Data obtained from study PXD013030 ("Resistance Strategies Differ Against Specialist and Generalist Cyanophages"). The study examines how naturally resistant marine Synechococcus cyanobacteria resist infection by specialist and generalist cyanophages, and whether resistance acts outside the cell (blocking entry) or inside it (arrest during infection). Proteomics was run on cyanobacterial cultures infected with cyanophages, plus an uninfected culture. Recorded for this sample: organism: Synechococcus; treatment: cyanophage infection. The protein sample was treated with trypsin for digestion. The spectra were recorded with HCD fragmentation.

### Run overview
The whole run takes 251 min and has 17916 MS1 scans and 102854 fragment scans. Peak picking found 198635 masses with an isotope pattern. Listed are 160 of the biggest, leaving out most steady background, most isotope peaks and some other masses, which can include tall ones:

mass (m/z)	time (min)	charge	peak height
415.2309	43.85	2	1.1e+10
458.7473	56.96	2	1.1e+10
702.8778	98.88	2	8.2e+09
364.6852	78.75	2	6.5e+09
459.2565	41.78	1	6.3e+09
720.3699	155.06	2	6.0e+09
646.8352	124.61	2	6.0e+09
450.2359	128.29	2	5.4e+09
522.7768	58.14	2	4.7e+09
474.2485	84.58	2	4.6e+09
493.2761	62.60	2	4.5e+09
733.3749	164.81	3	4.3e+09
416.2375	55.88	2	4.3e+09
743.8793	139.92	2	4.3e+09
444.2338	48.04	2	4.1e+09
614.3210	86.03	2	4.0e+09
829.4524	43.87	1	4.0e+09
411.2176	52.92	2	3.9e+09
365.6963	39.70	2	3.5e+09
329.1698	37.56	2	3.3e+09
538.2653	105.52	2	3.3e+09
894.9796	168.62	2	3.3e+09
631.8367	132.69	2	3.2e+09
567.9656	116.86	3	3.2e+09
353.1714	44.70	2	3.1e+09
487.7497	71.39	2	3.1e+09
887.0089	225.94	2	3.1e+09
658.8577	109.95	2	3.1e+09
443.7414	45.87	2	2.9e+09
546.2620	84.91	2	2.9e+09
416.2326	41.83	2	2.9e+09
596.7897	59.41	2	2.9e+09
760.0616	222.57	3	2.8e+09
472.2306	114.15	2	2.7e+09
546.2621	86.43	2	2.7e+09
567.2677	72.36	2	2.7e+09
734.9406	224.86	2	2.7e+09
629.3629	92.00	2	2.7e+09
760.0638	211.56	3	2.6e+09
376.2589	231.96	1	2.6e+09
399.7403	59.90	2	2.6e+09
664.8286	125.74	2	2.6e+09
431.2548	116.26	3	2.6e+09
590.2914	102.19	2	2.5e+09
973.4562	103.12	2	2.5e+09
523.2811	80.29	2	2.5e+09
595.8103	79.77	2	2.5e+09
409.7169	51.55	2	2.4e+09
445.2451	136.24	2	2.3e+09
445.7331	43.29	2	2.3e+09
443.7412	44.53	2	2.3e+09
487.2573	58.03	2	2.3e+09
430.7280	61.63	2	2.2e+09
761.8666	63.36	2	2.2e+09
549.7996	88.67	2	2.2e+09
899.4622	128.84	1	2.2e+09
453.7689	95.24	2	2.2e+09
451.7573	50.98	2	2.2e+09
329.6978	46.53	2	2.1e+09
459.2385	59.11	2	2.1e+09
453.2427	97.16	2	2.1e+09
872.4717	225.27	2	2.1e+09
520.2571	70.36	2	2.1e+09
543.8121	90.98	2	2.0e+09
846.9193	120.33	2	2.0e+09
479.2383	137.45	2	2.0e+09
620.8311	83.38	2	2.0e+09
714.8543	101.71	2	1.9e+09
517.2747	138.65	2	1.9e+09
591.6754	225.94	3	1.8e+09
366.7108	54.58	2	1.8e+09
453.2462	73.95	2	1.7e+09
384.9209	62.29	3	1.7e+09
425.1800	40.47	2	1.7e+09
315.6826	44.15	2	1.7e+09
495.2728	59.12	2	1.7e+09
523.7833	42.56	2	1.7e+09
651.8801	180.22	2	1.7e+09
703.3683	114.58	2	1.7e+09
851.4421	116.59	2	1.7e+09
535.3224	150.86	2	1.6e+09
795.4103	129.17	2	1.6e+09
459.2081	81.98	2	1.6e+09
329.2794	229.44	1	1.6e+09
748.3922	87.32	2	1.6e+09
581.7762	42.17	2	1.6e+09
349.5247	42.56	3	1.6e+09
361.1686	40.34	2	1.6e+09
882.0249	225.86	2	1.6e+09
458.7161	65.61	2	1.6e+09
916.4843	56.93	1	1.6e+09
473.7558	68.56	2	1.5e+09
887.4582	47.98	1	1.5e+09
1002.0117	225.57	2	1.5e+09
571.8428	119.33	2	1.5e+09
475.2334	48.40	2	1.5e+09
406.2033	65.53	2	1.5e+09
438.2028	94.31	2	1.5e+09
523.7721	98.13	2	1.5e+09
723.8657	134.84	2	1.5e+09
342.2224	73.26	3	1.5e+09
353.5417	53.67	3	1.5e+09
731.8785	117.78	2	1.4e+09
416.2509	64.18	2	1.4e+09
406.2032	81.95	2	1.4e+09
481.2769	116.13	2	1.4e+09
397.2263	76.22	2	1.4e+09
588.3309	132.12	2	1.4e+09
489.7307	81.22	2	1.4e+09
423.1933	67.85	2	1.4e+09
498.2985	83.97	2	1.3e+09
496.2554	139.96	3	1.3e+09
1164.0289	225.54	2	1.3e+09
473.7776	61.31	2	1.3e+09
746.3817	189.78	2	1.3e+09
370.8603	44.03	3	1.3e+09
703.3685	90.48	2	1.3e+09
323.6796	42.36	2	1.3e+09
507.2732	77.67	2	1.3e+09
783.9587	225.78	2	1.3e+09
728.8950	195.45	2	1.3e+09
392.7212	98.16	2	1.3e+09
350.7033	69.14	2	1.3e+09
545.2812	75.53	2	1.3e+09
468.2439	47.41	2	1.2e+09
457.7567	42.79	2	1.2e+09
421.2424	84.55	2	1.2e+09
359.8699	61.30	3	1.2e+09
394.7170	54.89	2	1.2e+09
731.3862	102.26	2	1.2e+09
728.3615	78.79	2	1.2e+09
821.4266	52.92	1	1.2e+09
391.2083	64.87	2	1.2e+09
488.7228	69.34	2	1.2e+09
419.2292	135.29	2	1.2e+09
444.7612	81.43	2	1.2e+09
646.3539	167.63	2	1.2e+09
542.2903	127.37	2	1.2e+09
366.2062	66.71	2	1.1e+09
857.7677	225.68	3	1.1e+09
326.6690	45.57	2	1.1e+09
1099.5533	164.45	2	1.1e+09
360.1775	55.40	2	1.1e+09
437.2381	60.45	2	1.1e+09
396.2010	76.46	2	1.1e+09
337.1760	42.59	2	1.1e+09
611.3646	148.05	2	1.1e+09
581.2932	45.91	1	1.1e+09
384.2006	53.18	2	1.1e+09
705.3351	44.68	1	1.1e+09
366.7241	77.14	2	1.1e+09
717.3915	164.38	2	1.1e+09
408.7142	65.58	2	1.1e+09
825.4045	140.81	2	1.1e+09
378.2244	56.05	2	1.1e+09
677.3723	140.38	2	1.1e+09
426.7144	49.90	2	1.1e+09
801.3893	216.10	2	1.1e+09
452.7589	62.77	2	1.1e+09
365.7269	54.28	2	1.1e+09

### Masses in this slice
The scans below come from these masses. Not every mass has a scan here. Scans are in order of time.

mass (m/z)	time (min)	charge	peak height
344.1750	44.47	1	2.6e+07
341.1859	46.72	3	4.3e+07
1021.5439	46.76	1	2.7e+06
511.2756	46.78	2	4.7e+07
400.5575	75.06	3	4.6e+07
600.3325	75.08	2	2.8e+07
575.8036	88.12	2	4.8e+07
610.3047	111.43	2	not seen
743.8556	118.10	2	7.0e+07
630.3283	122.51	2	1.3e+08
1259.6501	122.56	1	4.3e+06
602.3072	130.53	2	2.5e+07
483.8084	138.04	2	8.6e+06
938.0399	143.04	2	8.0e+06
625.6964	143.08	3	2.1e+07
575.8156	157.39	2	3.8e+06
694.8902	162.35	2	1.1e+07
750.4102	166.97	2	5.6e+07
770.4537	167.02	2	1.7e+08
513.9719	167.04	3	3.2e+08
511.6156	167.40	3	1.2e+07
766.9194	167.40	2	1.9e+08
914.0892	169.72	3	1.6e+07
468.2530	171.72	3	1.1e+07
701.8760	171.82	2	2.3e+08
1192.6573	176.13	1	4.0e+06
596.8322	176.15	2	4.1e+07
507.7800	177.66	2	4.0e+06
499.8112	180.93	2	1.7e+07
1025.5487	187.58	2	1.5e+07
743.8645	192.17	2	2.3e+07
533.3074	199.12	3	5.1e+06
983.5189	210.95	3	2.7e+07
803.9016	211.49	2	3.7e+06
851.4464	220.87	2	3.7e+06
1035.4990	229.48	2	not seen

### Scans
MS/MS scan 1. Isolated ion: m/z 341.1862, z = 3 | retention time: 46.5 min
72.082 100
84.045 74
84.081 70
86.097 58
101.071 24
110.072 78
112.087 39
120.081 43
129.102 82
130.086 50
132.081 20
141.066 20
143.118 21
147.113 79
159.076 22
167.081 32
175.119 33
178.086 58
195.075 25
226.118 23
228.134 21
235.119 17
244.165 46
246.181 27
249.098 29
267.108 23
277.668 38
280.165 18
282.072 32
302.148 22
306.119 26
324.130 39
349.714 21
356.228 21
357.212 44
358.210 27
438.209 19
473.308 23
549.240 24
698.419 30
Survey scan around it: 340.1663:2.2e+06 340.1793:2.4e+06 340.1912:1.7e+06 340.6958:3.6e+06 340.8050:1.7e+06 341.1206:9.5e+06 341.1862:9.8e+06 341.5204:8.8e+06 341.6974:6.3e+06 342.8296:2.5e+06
Candidates, best first:
  GEHPQVQVK, confident
Marked peaks:
mz,ion
72.082,imm V
84.045,imm E-H2O
84.081,imm K-NH3
101.071,imm Q
110.072,imm H
129.102,y1-H2O
130.086,y1-NH3
147.113,y1
159.076,a2
246.181,y2
306.119,b3-H2O
324.130,b3
349.714,y6++
356.228,y3-H2O
357.212,y3-NH3
473.308,y4
549.240,b5
698.419,y6

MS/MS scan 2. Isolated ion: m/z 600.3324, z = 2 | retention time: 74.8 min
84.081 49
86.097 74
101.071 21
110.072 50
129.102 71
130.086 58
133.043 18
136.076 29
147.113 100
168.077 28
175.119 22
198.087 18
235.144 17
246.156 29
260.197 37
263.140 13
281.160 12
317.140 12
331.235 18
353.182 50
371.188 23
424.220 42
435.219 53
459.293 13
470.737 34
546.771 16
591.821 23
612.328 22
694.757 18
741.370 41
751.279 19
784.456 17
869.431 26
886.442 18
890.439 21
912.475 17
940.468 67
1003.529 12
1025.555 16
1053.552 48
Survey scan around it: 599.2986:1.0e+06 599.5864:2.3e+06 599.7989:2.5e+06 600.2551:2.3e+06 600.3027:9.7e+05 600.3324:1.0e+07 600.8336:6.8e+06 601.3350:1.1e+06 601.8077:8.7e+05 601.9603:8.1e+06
Candidates, best first:
  C(+57.02)RVPVEQALK, confident
Marked peaks:
mz,ion
84.081,imm K-NH3
86.097,imm L/I
101.071,imm Q
129.102,y1-H2O
130.086,y1-NH3
133.043,a1
147.113,y1
260.197,y2
317.140,b2
331.235,y3
371.188,b6++
435.219,b7++
459.293,y4
470.737,b8++
591.821,parent-NH3++
612.328,b5
741.370,b6
784.456,y7
869.431,b7
912.475,a8
940.468,b8
1025.555,a9
1053.552,b9

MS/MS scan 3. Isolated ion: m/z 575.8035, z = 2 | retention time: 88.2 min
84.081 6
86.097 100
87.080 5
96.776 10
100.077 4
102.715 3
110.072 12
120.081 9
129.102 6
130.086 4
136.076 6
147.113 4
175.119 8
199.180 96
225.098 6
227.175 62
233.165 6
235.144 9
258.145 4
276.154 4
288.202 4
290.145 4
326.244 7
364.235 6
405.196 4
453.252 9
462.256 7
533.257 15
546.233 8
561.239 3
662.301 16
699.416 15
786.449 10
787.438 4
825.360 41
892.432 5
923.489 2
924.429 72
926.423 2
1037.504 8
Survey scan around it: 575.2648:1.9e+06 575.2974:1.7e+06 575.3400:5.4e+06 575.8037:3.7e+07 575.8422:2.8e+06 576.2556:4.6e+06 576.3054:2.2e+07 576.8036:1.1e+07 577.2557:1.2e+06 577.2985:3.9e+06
Candidates, best first:
  IIVYEGAEEK, confident
Marked peaks:
mz,ion
84.081,imm K-NH3
86.097,imm L/I
129.102,y1-H2O
130.086,y1-NH3
136.076,imm Y
147.113,y1
199.180,a2
227.175,b2
258.145,y2-H2O
276.154,y2
326.244,b3
405.196,y3
533.257,y5
662.301,y6
825.360,y7
924.429,y8
1037.504,y9

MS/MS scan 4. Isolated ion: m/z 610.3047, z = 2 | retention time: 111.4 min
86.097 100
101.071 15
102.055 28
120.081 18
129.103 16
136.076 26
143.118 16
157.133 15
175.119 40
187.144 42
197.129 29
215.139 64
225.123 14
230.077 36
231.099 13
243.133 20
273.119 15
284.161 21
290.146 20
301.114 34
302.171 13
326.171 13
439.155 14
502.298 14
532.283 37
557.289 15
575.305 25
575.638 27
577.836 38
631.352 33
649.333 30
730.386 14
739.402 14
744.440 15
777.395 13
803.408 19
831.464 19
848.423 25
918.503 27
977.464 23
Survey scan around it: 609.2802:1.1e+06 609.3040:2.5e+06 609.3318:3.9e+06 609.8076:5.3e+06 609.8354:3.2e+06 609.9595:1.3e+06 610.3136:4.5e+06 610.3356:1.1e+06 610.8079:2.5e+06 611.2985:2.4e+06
Candidates, best first:
  ELEAQM(+15.99)LVDR, confident
Marked peaks:
mz,ion
86.097,imm L/I
101.071,imm Q
102.055,a1
175.119,y1
215.139,a2
225.123,b2-H2O
243.133,b2
273.119,y2-NH3
290.146,y2
502.298,y4
649.333,y5
777.395,y6
848.423,y7
977.464,y8

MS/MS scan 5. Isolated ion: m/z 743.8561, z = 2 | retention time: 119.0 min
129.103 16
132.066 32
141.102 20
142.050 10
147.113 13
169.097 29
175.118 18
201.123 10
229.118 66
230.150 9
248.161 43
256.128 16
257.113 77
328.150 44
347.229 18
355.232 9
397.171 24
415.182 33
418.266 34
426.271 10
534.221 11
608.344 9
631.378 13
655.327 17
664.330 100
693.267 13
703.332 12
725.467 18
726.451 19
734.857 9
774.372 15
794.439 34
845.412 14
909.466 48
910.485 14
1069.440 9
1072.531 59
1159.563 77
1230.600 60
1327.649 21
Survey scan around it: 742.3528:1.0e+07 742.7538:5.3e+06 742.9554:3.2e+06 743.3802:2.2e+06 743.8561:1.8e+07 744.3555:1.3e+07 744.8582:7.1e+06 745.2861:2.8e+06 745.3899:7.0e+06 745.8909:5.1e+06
Candidates, best first:
  TPS(+27.99)SYEYNVAVTK, doubtful
  T(+27.99)PSSYEYNVAVTK, doubtful
  TPSS(+27.99)YEYNVAVTK, doubtful
  (+27.99)-TPSSYEYNVAVTK, doubtful
Marked peaks, assuming the first:
mz,ion
129.103,y1-H2O
147.113,y1
230.150,y2-H2O
248.161,y2
347.229,y3
418.266,y4
631.378,y6
693.267,b6
734.857,parent-H2O++
794.439,y7
1069.440,b9

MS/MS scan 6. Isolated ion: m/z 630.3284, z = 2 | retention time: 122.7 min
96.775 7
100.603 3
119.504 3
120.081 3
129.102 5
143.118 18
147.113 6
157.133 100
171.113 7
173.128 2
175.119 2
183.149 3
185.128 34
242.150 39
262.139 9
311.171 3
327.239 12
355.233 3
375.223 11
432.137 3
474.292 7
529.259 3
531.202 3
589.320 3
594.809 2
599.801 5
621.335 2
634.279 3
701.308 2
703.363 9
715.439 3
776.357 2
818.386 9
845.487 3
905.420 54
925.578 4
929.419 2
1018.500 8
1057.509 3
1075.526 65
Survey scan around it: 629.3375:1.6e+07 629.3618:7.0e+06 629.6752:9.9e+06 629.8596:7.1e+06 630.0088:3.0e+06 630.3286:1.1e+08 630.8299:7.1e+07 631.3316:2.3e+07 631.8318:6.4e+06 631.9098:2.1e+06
Candidates, best first:
  AIGLSDNDVLDK, confident
Marked peaks:
mz,ion
129.102,y1-H2O
143.118,internal IG-CO
147.113,y1
157.133,a2
171.113,internal IG
185.128,b2
242.150,b3
262.139,y2
327.239,a4
355.233,b4
375.223,y3
432.137,internal SDND
474.292,y4
529.259,y10-H2O++
589.320,y5
594.809,y11++
703.363,y6
818.386,y7
905.420,y8
1018.500,y9
1057.509,y10-H2O
1075.526,y10

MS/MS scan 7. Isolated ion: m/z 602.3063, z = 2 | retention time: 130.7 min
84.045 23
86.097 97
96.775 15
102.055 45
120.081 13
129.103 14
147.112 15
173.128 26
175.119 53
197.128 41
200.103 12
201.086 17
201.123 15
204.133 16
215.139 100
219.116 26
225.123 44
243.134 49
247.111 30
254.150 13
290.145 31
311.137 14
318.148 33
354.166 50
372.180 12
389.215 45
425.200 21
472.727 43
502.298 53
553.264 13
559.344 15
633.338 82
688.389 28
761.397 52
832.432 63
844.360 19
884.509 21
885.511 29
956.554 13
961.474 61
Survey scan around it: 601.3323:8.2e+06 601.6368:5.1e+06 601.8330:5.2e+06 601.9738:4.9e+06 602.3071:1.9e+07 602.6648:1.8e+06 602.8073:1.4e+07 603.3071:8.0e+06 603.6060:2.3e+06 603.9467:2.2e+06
Against scan 4, this peptide measures about 16.00 Da lighter. Shared peaks include that scan's b2, y1, y2 and y4. Shifted by that mass: that scan's y5 to 633.338, y6 to 761.397, y7 to 832.432, y8 to 961.474.
Candidates, best first:
  ELEAQMLVDR, confident
Marked peaks:
mz,ion
84.045,imm E-H2O
86.097,imm L/I
102.055,a1
175.119,y1
200.103,internal AQ
201.086,internal EA
215.139,a2
225.123,b2-H2O
243.134,b2
290.145,y2
354.166,b3-H2O
372.180,b3
389.215,y3
425.200,b4-H2O
472.727,y8-NH3++
502.298,y4
553.264,b5-H2O
633.338,y5
761.397,y6
832.432,y7
961.474,y8

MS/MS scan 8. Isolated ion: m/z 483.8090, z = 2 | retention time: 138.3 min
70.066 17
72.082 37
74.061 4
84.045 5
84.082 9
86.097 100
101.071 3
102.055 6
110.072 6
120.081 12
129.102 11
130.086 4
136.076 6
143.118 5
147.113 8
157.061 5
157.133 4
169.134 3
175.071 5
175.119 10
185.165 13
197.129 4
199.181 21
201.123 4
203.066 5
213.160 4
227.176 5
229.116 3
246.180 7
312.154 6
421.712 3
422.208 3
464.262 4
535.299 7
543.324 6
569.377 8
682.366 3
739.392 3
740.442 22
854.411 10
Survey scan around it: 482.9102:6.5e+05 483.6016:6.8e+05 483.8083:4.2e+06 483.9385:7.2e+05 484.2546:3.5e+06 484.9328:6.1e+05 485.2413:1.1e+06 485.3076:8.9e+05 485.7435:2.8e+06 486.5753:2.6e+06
Candidates, best first:
  LIGNPLALR, fairly confident
Marked peaks:
mz,ion
70.066,imm P
86.097,imm L/I
175.119,y1
199.181,a2
227.176,b2
569.377,y5
740.442,y7

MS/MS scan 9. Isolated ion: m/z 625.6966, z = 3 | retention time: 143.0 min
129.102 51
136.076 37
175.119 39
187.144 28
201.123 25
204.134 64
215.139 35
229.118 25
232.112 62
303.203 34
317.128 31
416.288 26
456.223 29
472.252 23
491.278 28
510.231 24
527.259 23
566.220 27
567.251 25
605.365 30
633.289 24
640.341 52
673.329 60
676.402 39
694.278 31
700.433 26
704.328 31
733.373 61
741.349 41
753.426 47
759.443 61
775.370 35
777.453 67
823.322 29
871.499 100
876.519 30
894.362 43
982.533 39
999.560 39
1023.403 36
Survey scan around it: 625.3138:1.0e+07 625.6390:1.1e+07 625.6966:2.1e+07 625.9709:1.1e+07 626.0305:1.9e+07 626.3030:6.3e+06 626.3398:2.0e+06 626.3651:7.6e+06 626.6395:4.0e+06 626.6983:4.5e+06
Candidates, best first:
  K(+14.02)LSYVATVQGNGNLLVGK, tentative
Marked peaks:
mz,ion
129.102,y1-H2O
136.076,imm Y
204.134,y2
303.203,y3
416.288,y4
605.365,b5
676.402,b6
700.433,y7
759.443,b7-H2O
777.453,b7
871.499,y9
876.519,b8
982.533,y10-NH3
999.560,y10

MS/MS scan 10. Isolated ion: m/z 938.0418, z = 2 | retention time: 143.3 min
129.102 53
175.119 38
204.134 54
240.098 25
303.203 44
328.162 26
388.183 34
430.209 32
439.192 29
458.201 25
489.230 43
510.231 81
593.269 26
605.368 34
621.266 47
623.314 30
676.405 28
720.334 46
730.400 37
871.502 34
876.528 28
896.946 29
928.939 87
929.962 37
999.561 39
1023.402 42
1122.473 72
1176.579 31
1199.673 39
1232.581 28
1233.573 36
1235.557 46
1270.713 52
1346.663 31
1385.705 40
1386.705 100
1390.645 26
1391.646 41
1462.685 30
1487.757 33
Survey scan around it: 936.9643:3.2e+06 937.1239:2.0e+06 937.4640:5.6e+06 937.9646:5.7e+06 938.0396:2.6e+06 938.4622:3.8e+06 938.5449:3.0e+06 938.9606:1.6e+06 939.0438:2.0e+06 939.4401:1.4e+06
Candidates, best first: no peptide assigned

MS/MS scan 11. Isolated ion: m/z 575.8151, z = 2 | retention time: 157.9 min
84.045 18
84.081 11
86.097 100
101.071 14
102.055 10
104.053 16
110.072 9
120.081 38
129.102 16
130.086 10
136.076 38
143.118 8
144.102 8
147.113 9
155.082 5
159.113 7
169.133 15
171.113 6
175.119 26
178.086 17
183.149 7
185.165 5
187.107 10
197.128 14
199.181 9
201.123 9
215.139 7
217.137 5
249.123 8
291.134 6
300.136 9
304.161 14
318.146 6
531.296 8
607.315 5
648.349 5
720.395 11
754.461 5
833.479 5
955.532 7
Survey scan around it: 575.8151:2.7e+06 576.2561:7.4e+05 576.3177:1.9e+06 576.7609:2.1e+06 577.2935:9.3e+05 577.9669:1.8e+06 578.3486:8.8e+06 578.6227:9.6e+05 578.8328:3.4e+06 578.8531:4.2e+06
Candidates, best first:
  VSMILELAM(+15.99)K, confident
Marked peaks:
mz,ion
84.045,imm E-H2O
84.081,imm K-NH3
86.097,imm L/I
102.055,imm E
104.053,imm M
129.102,y1-H2O
130.086,y1-NH3
147.113,y1
159.113,a2
187.107,b2
300.136,b3-H2O
304.161,y5++
318.146,b3
607.315,y5
720.395,y6
833.479,y7

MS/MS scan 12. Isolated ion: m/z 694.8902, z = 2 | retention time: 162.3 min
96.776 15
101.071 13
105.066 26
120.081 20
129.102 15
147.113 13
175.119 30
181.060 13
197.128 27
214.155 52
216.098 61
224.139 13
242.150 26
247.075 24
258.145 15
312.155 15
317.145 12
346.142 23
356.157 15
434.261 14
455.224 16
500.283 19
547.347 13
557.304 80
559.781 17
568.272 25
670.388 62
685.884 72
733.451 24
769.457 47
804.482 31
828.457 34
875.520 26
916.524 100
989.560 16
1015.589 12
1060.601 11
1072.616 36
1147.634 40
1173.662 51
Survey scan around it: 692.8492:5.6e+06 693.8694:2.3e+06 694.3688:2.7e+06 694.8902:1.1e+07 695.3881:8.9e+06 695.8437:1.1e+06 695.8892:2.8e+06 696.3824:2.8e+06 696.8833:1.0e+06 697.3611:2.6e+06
Candidates, best first:
  QLSANAASVLSSLK, confident
Marked peaks:
mz,ion
101.071,a1
129.102,y1-H2O
147.113,y1
214.155,a2
224.139,b2-H2O
242.150,b2
258.145,internal ASV
312.155,b3-NH3
434.261,y4
547.347,y5
568.272,b6-NH3
685.884,parent-H2O++
733.451,y7
804.482,y8
875.520,y9
989.560,y10
1060.601,y11
1147.634,y12

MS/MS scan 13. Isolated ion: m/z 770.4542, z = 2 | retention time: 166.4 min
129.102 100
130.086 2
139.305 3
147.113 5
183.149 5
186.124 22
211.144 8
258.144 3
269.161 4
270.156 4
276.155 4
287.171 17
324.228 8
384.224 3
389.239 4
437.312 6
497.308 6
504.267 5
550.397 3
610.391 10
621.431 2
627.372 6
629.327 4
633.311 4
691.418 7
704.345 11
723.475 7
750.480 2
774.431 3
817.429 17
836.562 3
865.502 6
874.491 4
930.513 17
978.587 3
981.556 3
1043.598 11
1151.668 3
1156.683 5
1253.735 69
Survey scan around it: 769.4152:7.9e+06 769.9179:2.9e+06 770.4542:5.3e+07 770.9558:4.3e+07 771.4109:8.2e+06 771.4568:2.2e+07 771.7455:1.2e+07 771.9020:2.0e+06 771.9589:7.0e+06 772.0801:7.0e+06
Candidates, best first:
  TGKPLLIIAEDIEK, confident
Marked peaks:
mz,ion
129.102,y1-H2O
130.086,y1-NH3
147.113,y1
183.149,internal PL-CO
186.124,internal GK
211.144,internal PL
258.144,y2-H2O
269.161,b3-H2O
276.155,y2
287.171,b3
324.228,internal PLL
384.224,b4
389.239,y3
437.312,internal PLLI
497.308,b5
504.267,y4
550.397,internal PLLII
610.391,b6
621.431,internal PLLIIA
627.372,y11++
633.311,y5
691.418,y12++
704.345,y6
723.475,b7
817.429,y7
836.562,b8
930.513,y8
1043.598,y9
1151.668,b11
1156.683,y10
1253.735,y11

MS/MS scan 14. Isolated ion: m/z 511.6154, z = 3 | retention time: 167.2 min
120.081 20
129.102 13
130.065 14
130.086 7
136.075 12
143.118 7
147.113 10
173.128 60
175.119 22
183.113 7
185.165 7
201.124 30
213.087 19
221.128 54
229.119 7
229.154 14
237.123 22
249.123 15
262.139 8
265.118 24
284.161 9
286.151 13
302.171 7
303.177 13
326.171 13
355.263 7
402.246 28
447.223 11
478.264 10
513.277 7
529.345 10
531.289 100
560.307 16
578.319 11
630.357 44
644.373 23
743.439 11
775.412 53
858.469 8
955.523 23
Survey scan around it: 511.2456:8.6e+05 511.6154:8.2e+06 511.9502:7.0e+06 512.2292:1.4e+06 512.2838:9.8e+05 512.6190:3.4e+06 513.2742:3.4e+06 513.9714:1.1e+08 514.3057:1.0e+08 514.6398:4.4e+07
Candidates, best first:
  TVTYLPDLVEVQR, confident
Marked peaks:
mz,ion
136.075,imm Y
173.128,a2
175.119,y1
183.113,b2-H2O
201.124,b2
213.087,internal PD
229.119,internal DL
237.123,internal TY-CO
265.118,internal TY
284.161,b3-H2O
286.151,y2-NH3
302.171,b3
303.177,y2
326.171,internal LPD
402.246,y3
447.223,b4-H2O
478.264,y8++
513.277,y4-H2O
531.289,y4
560.307,b5-H2O
578.319,b5
630.357,y5
743.439,y6
858.469,y7
955.523,y8

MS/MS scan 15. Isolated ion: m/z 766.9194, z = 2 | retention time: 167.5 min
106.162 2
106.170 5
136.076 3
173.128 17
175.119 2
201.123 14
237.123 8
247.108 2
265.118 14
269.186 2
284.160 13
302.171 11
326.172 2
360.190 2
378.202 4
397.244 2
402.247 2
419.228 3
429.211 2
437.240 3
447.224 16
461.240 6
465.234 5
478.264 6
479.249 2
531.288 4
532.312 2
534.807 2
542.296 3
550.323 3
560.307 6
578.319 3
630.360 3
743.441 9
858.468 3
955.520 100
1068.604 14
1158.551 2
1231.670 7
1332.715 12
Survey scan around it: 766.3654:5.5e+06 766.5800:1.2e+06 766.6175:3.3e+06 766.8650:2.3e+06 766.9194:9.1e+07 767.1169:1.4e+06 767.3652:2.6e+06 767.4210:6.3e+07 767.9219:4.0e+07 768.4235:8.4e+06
Same neutral mass as scan 14, at another charge and at about the same time. The peaks in common include scan 14's y1, y3, y4, y5, y6, y7, y8 and y8++.
Candidates, best first:
  TVTYLPDLVEVQR, confident
Marked peaks:
mz,ion
136.076,imm Y
173.128,a2
175.119,y1
201.123,b2
237.123,internal TY-CO
247.108,internal TY-H2O
265.118,internal TY
284.160,b3-H2O
302.171,b3
326.172,internal LPD
360.190,internal TYL-H2O
378.202,internal TYL
402.247,y3
437.240,a4
447.224,b4-H2O
465.234,b4
478.264,y8++
531.288,y4
534.807,y9++
550.323,a5
560.307,b5-H2O
578.319,b5
630.360,y5
743.441,y6
858.468,y7
955.520,y8
1068.604,y9
1231.670,y10
1332.715,y11

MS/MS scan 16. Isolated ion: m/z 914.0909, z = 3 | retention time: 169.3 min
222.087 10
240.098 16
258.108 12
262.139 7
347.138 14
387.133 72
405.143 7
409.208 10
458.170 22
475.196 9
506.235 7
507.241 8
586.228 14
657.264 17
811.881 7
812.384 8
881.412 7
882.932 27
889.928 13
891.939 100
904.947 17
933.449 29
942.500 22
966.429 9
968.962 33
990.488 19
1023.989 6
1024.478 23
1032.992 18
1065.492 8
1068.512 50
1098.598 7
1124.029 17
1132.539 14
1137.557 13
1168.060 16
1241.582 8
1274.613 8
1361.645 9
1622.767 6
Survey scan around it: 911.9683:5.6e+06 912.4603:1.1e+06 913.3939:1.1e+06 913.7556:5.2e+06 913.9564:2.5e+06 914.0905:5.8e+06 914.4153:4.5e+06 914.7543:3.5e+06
Candidates, best first:
  EAM(+15.99)AEALAKGENFSHFGPEANLFDK picked at isotope +1, leaning
  EAM(+15.99)AEALAKGEN(+0.98)FSHFGPEANLFDK, doubtful
Marked peaks, assuming the first:
mz,ion
262.139,y2
409.208,y3
811.881,y14++
812.384,y14++ iso1
968.962,y17++
990.488,y9
1137.557,y10
1274.613,y11
1361.645,y12
1622.767,y14

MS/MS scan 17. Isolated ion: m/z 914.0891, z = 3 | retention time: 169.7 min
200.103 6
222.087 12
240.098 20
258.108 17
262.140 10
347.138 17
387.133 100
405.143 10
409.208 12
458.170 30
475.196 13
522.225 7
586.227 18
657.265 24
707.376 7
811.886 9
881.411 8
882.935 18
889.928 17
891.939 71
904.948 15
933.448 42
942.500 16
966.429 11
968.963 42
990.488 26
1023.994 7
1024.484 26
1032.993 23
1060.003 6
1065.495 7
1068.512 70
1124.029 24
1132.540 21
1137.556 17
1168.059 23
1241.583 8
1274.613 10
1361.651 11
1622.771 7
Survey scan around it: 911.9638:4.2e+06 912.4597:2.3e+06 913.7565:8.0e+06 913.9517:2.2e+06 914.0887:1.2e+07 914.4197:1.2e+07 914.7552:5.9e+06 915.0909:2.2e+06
Candidates, best first:
  EAM(+15.99)AEALAKGENFSHFGPEANLFDK picked at isotope +1, leaning
  EAM(+15.99)AEALAKGEN(+0.98)FSHFGPEANLFDK, doubtful
Marked peaks, assuming the first:
mz,ion
262.140,y2
409.208,y3
707.376,y6
811.886,y14++
968.963,y17++
990.488,y9
1137.556,y10
1274.613,y11
1361.651,y12
1622.771,y14

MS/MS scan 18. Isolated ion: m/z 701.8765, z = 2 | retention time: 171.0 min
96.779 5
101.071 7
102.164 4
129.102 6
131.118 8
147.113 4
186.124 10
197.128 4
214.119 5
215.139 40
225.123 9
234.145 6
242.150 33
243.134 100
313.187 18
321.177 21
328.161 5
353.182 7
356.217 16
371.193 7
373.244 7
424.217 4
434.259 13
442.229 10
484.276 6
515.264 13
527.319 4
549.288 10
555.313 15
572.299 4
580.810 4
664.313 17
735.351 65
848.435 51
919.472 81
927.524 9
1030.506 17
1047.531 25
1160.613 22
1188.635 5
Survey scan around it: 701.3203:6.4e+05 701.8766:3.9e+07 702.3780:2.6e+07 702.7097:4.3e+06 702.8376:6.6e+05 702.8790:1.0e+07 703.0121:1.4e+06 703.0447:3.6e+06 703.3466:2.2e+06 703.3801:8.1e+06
Candidates, best first:
  LEIQALADDVTSK, confident
Marked peaks:
mz,ion
101.071,imm Q
129.102,y1-H2O
147.113,y1
215.139,a2
225.123,b2-H2O
234.145,y2
242.150,internal IQ
243.134,b2
313.187,internal IQA
353.182,internal EIQ-H2O
356.217,b3
371.193,internal EIQ
434.259,y4
442.229,internal EIQA
484.276,b4
515.264,y10-H2O++
527.319,a5
549.288,y5
555.313,b5
572.299,y11-NH3++
580.810,y11++
664.313,y6
735.351,y7
848.435,y8
919.472,y9
1030.506,y10-NH3
1047.531,y10
1160.613,y11

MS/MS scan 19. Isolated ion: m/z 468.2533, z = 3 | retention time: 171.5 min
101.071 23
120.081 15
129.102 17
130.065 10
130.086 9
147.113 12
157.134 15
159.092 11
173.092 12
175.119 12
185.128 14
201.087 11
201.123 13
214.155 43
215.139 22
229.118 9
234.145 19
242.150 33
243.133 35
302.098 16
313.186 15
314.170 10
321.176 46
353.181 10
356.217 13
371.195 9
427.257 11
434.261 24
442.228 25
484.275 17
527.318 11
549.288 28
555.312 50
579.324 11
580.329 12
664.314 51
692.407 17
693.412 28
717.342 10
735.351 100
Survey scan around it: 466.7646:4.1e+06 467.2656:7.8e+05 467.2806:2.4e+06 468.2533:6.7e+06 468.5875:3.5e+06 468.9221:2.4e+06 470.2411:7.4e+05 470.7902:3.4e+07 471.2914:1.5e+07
The same neutral mass as scan 18, at another charge and at about the same time. The peaks in common include that scan's b4, b5, y1, y2, y4, y5, y6 and y7.
Candidates, best first:
  LEIQALADDVTSK, confident
Marked peaks:
mz,ion
101.071,imm Q
129.102,y1-H2O
130.086,y1-NH3
147.113,y1
157.134,internal AL-CO
185.128,internal AL
201.123,internal VT
214.155,internal IQ-CO
215.139,a2
234.145,y2
242.150,internal IQ
243.133,b2
302.098,internal ADD
313.186,internal IQA
353.181,internal EIQ-H2O
356.217,b3
371.195,internal EIQ
434.261,y4
442.228,internal EIQA
484.275,b4
527.318,a5
549.288,y5
555.312,b5
664.314,y6
717.342,y7-H2O
735.351,y7

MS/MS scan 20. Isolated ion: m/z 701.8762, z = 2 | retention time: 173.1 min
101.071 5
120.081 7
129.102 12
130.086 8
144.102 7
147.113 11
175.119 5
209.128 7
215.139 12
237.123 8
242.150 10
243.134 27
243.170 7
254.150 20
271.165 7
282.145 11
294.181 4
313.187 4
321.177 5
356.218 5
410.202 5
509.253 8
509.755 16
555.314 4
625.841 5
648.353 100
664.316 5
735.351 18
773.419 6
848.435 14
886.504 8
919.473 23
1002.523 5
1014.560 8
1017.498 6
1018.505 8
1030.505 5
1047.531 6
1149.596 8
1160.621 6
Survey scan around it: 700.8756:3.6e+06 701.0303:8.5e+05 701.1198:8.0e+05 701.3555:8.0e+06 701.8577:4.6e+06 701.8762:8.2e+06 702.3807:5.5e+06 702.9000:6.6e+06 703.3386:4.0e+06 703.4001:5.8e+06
Same neutral mass as scan 19, in a different charge state, but 2 min later. The peaks in common include scan 19's b2, b3, b5, y1, y6 and y7.
Candidates, best first:
  LEIQALADDVTSK, confident
Marked peaks:
mz,ion
101.071,imm Q
129.102,y1-H2O
130.086,y1-NH3
147.113,y1
215.139,a2
243.134,b2
313.187,internal IQA
356.218,b3
555.314,b5
664.316,y6
735.351,y7
848.435,y8
919.473,y9
1030.505,y10-NH3
1047.531,y10
1160.621,y11

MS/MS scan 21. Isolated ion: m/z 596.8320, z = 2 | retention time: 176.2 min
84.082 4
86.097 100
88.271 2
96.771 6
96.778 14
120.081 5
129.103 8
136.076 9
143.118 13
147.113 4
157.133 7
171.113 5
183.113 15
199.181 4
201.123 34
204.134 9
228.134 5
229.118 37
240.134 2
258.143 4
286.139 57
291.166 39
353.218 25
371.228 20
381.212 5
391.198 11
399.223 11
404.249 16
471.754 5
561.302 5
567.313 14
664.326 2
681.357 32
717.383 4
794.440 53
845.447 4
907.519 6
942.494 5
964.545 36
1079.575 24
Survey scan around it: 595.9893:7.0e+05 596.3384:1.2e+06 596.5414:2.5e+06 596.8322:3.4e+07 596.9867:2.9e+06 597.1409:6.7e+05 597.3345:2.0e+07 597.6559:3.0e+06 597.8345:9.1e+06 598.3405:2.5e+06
Candidates, best first:
  LDGLLNYISGK, confident
Marked peaks:
mz,ion
84.082,imm K-NH3
86.097,imm L/I
129.103,y1-H2O
136.076,imm Y
143.118,internal GL-CO
147.113,y1
171.113,internal GL
201.123,a2
204.134,y2
228.134,internal LN
229.118,b2
258.143,a3
286.139,b3
291.166,y3
371.228,a4
381.212,b4-H2O
391.198,internal LNY
399.223,b4
404.249,y4
567.313,y5
664.326,y6-NH3
681.357,y6
794.440,y7
907.519,y8
964.545,y9
1079.575,y10

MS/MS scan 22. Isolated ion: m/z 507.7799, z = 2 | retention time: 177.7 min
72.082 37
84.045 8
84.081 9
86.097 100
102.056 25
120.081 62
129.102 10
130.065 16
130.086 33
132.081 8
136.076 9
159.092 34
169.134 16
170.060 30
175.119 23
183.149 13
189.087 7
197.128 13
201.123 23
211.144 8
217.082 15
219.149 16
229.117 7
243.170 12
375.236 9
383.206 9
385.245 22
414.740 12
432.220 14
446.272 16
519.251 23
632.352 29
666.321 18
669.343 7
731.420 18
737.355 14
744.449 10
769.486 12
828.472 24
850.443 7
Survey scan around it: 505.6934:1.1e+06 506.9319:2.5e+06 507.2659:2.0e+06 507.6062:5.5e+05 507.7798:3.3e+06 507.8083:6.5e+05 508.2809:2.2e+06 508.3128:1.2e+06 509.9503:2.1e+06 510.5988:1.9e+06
Candidates, best first:
  WPVWASLR, confident
Marked peaks:
mz,ion
72.082,imm V
86.097,imm L/I
159.092,imm W
175.119,y1
375.236,y3
383.206,b3
414.740,y7++
446.272,y4
632.352,y5
731.420,y6
828.472,y7

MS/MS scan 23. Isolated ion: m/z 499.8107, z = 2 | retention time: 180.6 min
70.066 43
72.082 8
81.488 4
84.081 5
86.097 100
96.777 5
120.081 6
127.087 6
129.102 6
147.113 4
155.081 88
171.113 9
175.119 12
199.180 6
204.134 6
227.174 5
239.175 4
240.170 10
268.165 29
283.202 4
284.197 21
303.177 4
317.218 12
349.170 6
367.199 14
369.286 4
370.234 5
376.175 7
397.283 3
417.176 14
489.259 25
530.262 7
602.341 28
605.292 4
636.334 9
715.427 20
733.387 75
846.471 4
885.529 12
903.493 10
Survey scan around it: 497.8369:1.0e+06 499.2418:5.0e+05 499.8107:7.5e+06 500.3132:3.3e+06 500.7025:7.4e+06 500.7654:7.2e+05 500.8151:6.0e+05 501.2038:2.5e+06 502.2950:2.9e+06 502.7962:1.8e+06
Candidates, best first:
  LGLLLWQR, confident
Marked peaks:
mz,ion
86.097,imm L/I
171.113,b2
175.119,y1
284.197,b3
303.177,y2
369.286,a4
397.283,b4
489.259,y3
602.341,y4
715.427,y5
885.529,y7

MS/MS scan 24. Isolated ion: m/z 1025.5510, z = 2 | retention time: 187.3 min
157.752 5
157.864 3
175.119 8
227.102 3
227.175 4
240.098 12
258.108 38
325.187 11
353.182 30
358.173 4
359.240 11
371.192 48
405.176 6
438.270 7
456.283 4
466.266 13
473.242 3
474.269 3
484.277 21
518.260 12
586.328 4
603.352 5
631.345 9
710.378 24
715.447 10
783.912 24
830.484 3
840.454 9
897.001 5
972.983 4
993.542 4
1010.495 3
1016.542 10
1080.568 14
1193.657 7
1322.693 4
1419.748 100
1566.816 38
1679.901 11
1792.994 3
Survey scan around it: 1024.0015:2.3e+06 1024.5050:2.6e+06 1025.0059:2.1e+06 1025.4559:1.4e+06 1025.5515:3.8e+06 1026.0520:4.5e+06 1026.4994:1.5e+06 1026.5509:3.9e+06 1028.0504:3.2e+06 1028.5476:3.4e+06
Candidates, best first: no confident match

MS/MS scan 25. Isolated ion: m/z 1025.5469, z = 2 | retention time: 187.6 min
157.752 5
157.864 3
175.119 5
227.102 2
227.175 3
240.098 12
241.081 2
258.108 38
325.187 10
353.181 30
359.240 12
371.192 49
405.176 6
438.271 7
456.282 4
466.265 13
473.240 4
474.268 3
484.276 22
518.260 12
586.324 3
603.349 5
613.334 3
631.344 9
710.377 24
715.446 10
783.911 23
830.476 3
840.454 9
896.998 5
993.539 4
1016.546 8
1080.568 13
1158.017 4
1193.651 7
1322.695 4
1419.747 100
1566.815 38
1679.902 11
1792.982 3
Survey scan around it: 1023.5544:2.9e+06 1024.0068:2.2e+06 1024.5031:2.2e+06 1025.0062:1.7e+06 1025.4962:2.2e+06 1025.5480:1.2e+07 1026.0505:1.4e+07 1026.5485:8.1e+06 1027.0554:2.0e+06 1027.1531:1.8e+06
Candidates, best first: unassigned

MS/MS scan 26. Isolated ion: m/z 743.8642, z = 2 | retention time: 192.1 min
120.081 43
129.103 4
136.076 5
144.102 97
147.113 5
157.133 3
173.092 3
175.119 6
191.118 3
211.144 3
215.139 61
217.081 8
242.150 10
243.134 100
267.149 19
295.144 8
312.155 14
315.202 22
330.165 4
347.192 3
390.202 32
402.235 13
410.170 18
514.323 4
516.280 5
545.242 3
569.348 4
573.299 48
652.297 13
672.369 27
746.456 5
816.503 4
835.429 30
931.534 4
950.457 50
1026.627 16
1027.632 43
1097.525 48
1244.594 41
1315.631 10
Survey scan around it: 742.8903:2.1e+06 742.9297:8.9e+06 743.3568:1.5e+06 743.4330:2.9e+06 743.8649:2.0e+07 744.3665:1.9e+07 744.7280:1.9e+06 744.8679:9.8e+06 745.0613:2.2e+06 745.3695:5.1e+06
Candidates, best first:
  (+42.01)-LAYFDYVGNSPAK, leaning
  (+42.01)-LAFYDYVGNSPAK, doubtful
Marked peaks, assuming the first:
mz,ion
120.081,imm F
129.103,y1-H2O
136.076,imm Y
147.113,y1
315.202,y3
390.202,b3
402.235,y4
516.280,y5
573.299,y6
652.297,b5
672.369,y7
835.429,y8
950.457,y9
1097.525,y10

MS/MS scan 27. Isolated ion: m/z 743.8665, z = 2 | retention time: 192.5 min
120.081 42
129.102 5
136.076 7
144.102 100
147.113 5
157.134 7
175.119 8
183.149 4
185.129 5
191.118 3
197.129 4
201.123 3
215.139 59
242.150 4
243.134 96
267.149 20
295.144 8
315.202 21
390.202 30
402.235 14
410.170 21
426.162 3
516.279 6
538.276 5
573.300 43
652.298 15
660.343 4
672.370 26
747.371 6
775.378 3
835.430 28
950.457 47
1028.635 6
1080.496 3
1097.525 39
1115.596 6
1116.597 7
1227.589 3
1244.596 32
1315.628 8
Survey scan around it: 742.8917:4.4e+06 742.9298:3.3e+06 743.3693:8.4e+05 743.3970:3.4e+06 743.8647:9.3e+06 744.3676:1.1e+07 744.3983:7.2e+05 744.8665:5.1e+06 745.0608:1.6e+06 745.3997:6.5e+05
Candidates, best first:
  (+42.01)-LAYFDYVGNSPAK, leaning
Marked peaks:
mz,ion
120.081,imm F
129.102,y1-H2O
136.076,imm Y
147.113,y1
201.123,y2-NH3
315.202,y3
390.202,b3
402.235,y4
516.279,y5
573.300,y6
652.298,b5
672.370,y7
835.430,y8
950.457,y9
1080.496,y10-NH3
1097.525,y10

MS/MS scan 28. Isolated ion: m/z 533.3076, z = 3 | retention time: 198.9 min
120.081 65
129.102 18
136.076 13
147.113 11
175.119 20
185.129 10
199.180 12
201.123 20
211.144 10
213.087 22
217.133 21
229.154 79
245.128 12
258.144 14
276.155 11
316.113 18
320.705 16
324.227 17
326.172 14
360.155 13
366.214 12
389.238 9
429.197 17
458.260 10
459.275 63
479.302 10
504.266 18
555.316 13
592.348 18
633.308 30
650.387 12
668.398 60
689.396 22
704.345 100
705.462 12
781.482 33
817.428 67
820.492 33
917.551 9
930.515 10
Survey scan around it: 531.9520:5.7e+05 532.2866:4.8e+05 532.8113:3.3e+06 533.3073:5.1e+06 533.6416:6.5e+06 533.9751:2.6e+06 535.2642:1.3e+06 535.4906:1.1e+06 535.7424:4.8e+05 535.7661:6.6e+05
Compared with scan 13, this peptide measures about 58.01 Da heavier. Recurring here: scan 13's y1, y2, y3, y4, y5, y6, y7 and y8. Moved by the same mass: that scan's b5 to 555.316, b6 to 668.398, b7 to 781.482.
Candidates, best first:
  TGK(+58.01)PLLIIAEDIEK, leaning
Marked peaks:
mz,ion
129.102,y1-H2O
147.113,y1
258.144,y2-H2O
276.155,y2
316.113,internal AED
324.227,internal PLL
389.238,y3
429.197,internal IAED
504.266,y4
555.316,b5
633.308,y5
650.387,b6-H2O
668.398,b6
704.345,y6
781.482,b7
817.428,y7
930.515,y8

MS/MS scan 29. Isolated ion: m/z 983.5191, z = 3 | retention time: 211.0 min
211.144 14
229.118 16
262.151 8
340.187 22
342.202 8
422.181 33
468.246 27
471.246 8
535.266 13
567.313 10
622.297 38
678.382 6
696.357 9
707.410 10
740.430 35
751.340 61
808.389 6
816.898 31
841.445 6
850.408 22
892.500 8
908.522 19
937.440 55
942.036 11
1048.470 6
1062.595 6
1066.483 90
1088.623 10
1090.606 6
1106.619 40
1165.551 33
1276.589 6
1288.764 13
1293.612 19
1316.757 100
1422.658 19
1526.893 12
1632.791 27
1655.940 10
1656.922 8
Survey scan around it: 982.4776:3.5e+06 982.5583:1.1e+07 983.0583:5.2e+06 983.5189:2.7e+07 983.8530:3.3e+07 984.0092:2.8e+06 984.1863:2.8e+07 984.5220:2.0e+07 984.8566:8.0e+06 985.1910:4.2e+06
Candidates, best first:
  DLLELRPAPVPLPIEQVESVESIC(+57.02)SR picked at isotope +2, fairly confident
Marked peaks:
mz,ion
211.144,internal PL
229.118,b2
262.151,y2
340.187,internal PIE
342.202,b3
422.181,y3
468.246,internal PIEQ
471.246,b4
535.266,y4
567.313,internal PIEQV
622.297,y5
678.382,internal PLPIEQ
696.357,internal PIEQVE
740.430,b6
751.340,y6
808.389,y14-NH3++
816.898,y14++
850.408,y7
908.522,b8
937.440,y8
1048.470,y9-H2O
1066.483,y9
1165.551,y10
1276.589,y11-NH3
1293.612,y11
1422.658,y12
1632.791,y14

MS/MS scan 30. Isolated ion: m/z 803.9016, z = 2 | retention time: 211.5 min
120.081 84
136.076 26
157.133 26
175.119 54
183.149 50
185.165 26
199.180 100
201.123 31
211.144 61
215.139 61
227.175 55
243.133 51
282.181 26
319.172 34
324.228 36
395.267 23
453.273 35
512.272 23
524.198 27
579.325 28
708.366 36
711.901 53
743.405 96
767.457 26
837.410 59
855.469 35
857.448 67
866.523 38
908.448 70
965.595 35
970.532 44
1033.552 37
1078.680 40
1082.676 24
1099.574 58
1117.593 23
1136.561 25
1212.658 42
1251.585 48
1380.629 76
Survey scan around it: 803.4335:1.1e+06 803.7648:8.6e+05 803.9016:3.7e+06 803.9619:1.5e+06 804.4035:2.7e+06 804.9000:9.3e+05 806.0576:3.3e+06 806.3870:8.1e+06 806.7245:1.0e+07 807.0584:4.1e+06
Candidates, best first:
  LLEDS(+27.99)LAEEFLSGR, fairly confident
Marked peaks:
mz,ion
120.081,imm F
175.119,y1
199.180,a2
227.175,b2
319.172,y3
579.325,y5
708.366,y6
837.410,y7
908.448,y8
1136.561,y10
1251.585,y11
1380.629,y12

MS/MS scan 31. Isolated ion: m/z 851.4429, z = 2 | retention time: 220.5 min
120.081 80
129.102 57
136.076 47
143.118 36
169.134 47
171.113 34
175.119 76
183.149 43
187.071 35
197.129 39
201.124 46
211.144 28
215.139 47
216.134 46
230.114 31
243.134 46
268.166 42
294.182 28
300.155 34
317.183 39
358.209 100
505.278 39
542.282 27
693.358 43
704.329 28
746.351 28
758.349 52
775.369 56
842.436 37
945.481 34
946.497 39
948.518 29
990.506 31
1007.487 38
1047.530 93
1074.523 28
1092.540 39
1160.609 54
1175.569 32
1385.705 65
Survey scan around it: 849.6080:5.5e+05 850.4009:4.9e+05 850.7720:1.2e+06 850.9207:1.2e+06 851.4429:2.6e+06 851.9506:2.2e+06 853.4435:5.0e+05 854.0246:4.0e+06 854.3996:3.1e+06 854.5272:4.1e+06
Candidates, best first: no confident match

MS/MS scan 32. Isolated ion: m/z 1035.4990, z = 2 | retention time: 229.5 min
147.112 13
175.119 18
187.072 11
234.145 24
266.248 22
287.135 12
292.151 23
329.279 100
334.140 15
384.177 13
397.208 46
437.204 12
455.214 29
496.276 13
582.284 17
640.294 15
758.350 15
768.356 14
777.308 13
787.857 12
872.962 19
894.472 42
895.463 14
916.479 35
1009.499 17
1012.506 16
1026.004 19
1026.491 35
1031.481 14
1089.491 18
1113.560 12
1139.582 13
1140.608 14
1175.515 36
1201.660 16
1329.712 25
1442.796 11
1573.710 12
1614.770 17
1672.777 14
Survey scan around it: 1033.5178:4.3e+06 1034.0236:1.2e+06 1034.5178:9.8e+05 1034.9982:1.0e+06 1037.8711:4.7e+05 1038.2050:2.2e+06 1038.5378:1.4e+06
Candidates, best first: unassigned

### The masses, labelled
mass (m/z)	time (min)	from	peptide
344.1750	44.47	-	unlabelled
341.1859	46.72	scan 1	GEHPQVQVK
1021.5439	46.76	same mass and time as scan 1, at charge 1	GEHPQVQVK
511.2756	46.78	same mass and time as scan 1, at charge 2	GEHPQVQVK
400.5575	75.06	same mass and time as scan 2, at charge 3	C(+57.02)RVPVEQALK
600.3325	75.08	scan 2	C(+57.02)RVPVEQALK
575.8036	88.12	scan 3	IIVYEGAEEK
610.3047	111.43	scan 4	ELEAQM(+15.99)LVDR
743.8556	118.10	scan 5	TPS(+27.99)SYEYNVAVTK (site uncertain)
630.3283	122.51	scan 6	AIGLSDNDVLDK
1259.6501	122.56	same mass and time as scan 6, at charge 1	AIGLSDNDVLDK
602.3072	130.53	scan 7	ELEAQMLVDR
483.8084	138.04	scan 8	LIGNPLALR
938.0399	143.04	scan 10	unlabelled
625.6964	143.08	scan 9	K(+14.02)LSYVATVQGNGNLLVGK (uncertain)
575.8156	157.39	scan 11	VSMILELAM(+15.99)K
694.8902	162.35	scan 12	QLSANAASVLSSLK
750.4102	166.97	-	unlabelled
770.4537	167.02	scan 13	TGKPLLIIAEDIEK
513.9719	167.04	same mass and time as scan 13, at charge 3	TGKPLLIIAEDIEK
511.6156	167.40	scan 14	TVTYLPDLVEVQR
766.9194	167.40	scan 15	TVTYLPDLVEVQR
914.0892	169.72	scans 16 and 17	EAM(+15.99)AEALAKGENFSHFGPEANLFDK picked at isotope +1 (uncertain)
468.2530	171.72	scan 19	LEIQALADDVTSK
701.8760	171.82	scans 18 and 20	LEIQALADDVTSK
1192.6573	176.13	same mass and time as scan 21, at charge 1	LDGLLNYISGK
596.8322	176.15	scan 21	LDGLLNYISGK
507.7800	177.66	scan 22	WPVWASLR
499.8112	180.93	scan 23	LGLLLWQR
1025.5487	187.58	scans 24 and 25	unlabelled
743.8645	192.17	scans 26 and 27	(+42.01)-LAYFDYVGNSPAK (uncertain)
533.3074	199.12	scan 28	TGK(+58.01)PLLIIAEDIEK (uncertain)
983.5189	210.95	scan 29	DLLELRPAPVPLPIEQVESVESIC(+57.02)SR picked at isotope +2
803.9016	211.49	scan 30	LLEDS(+27.99)LAEEFLSGR
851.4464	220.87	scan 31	unlabelled
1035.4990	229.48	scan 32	unlabelled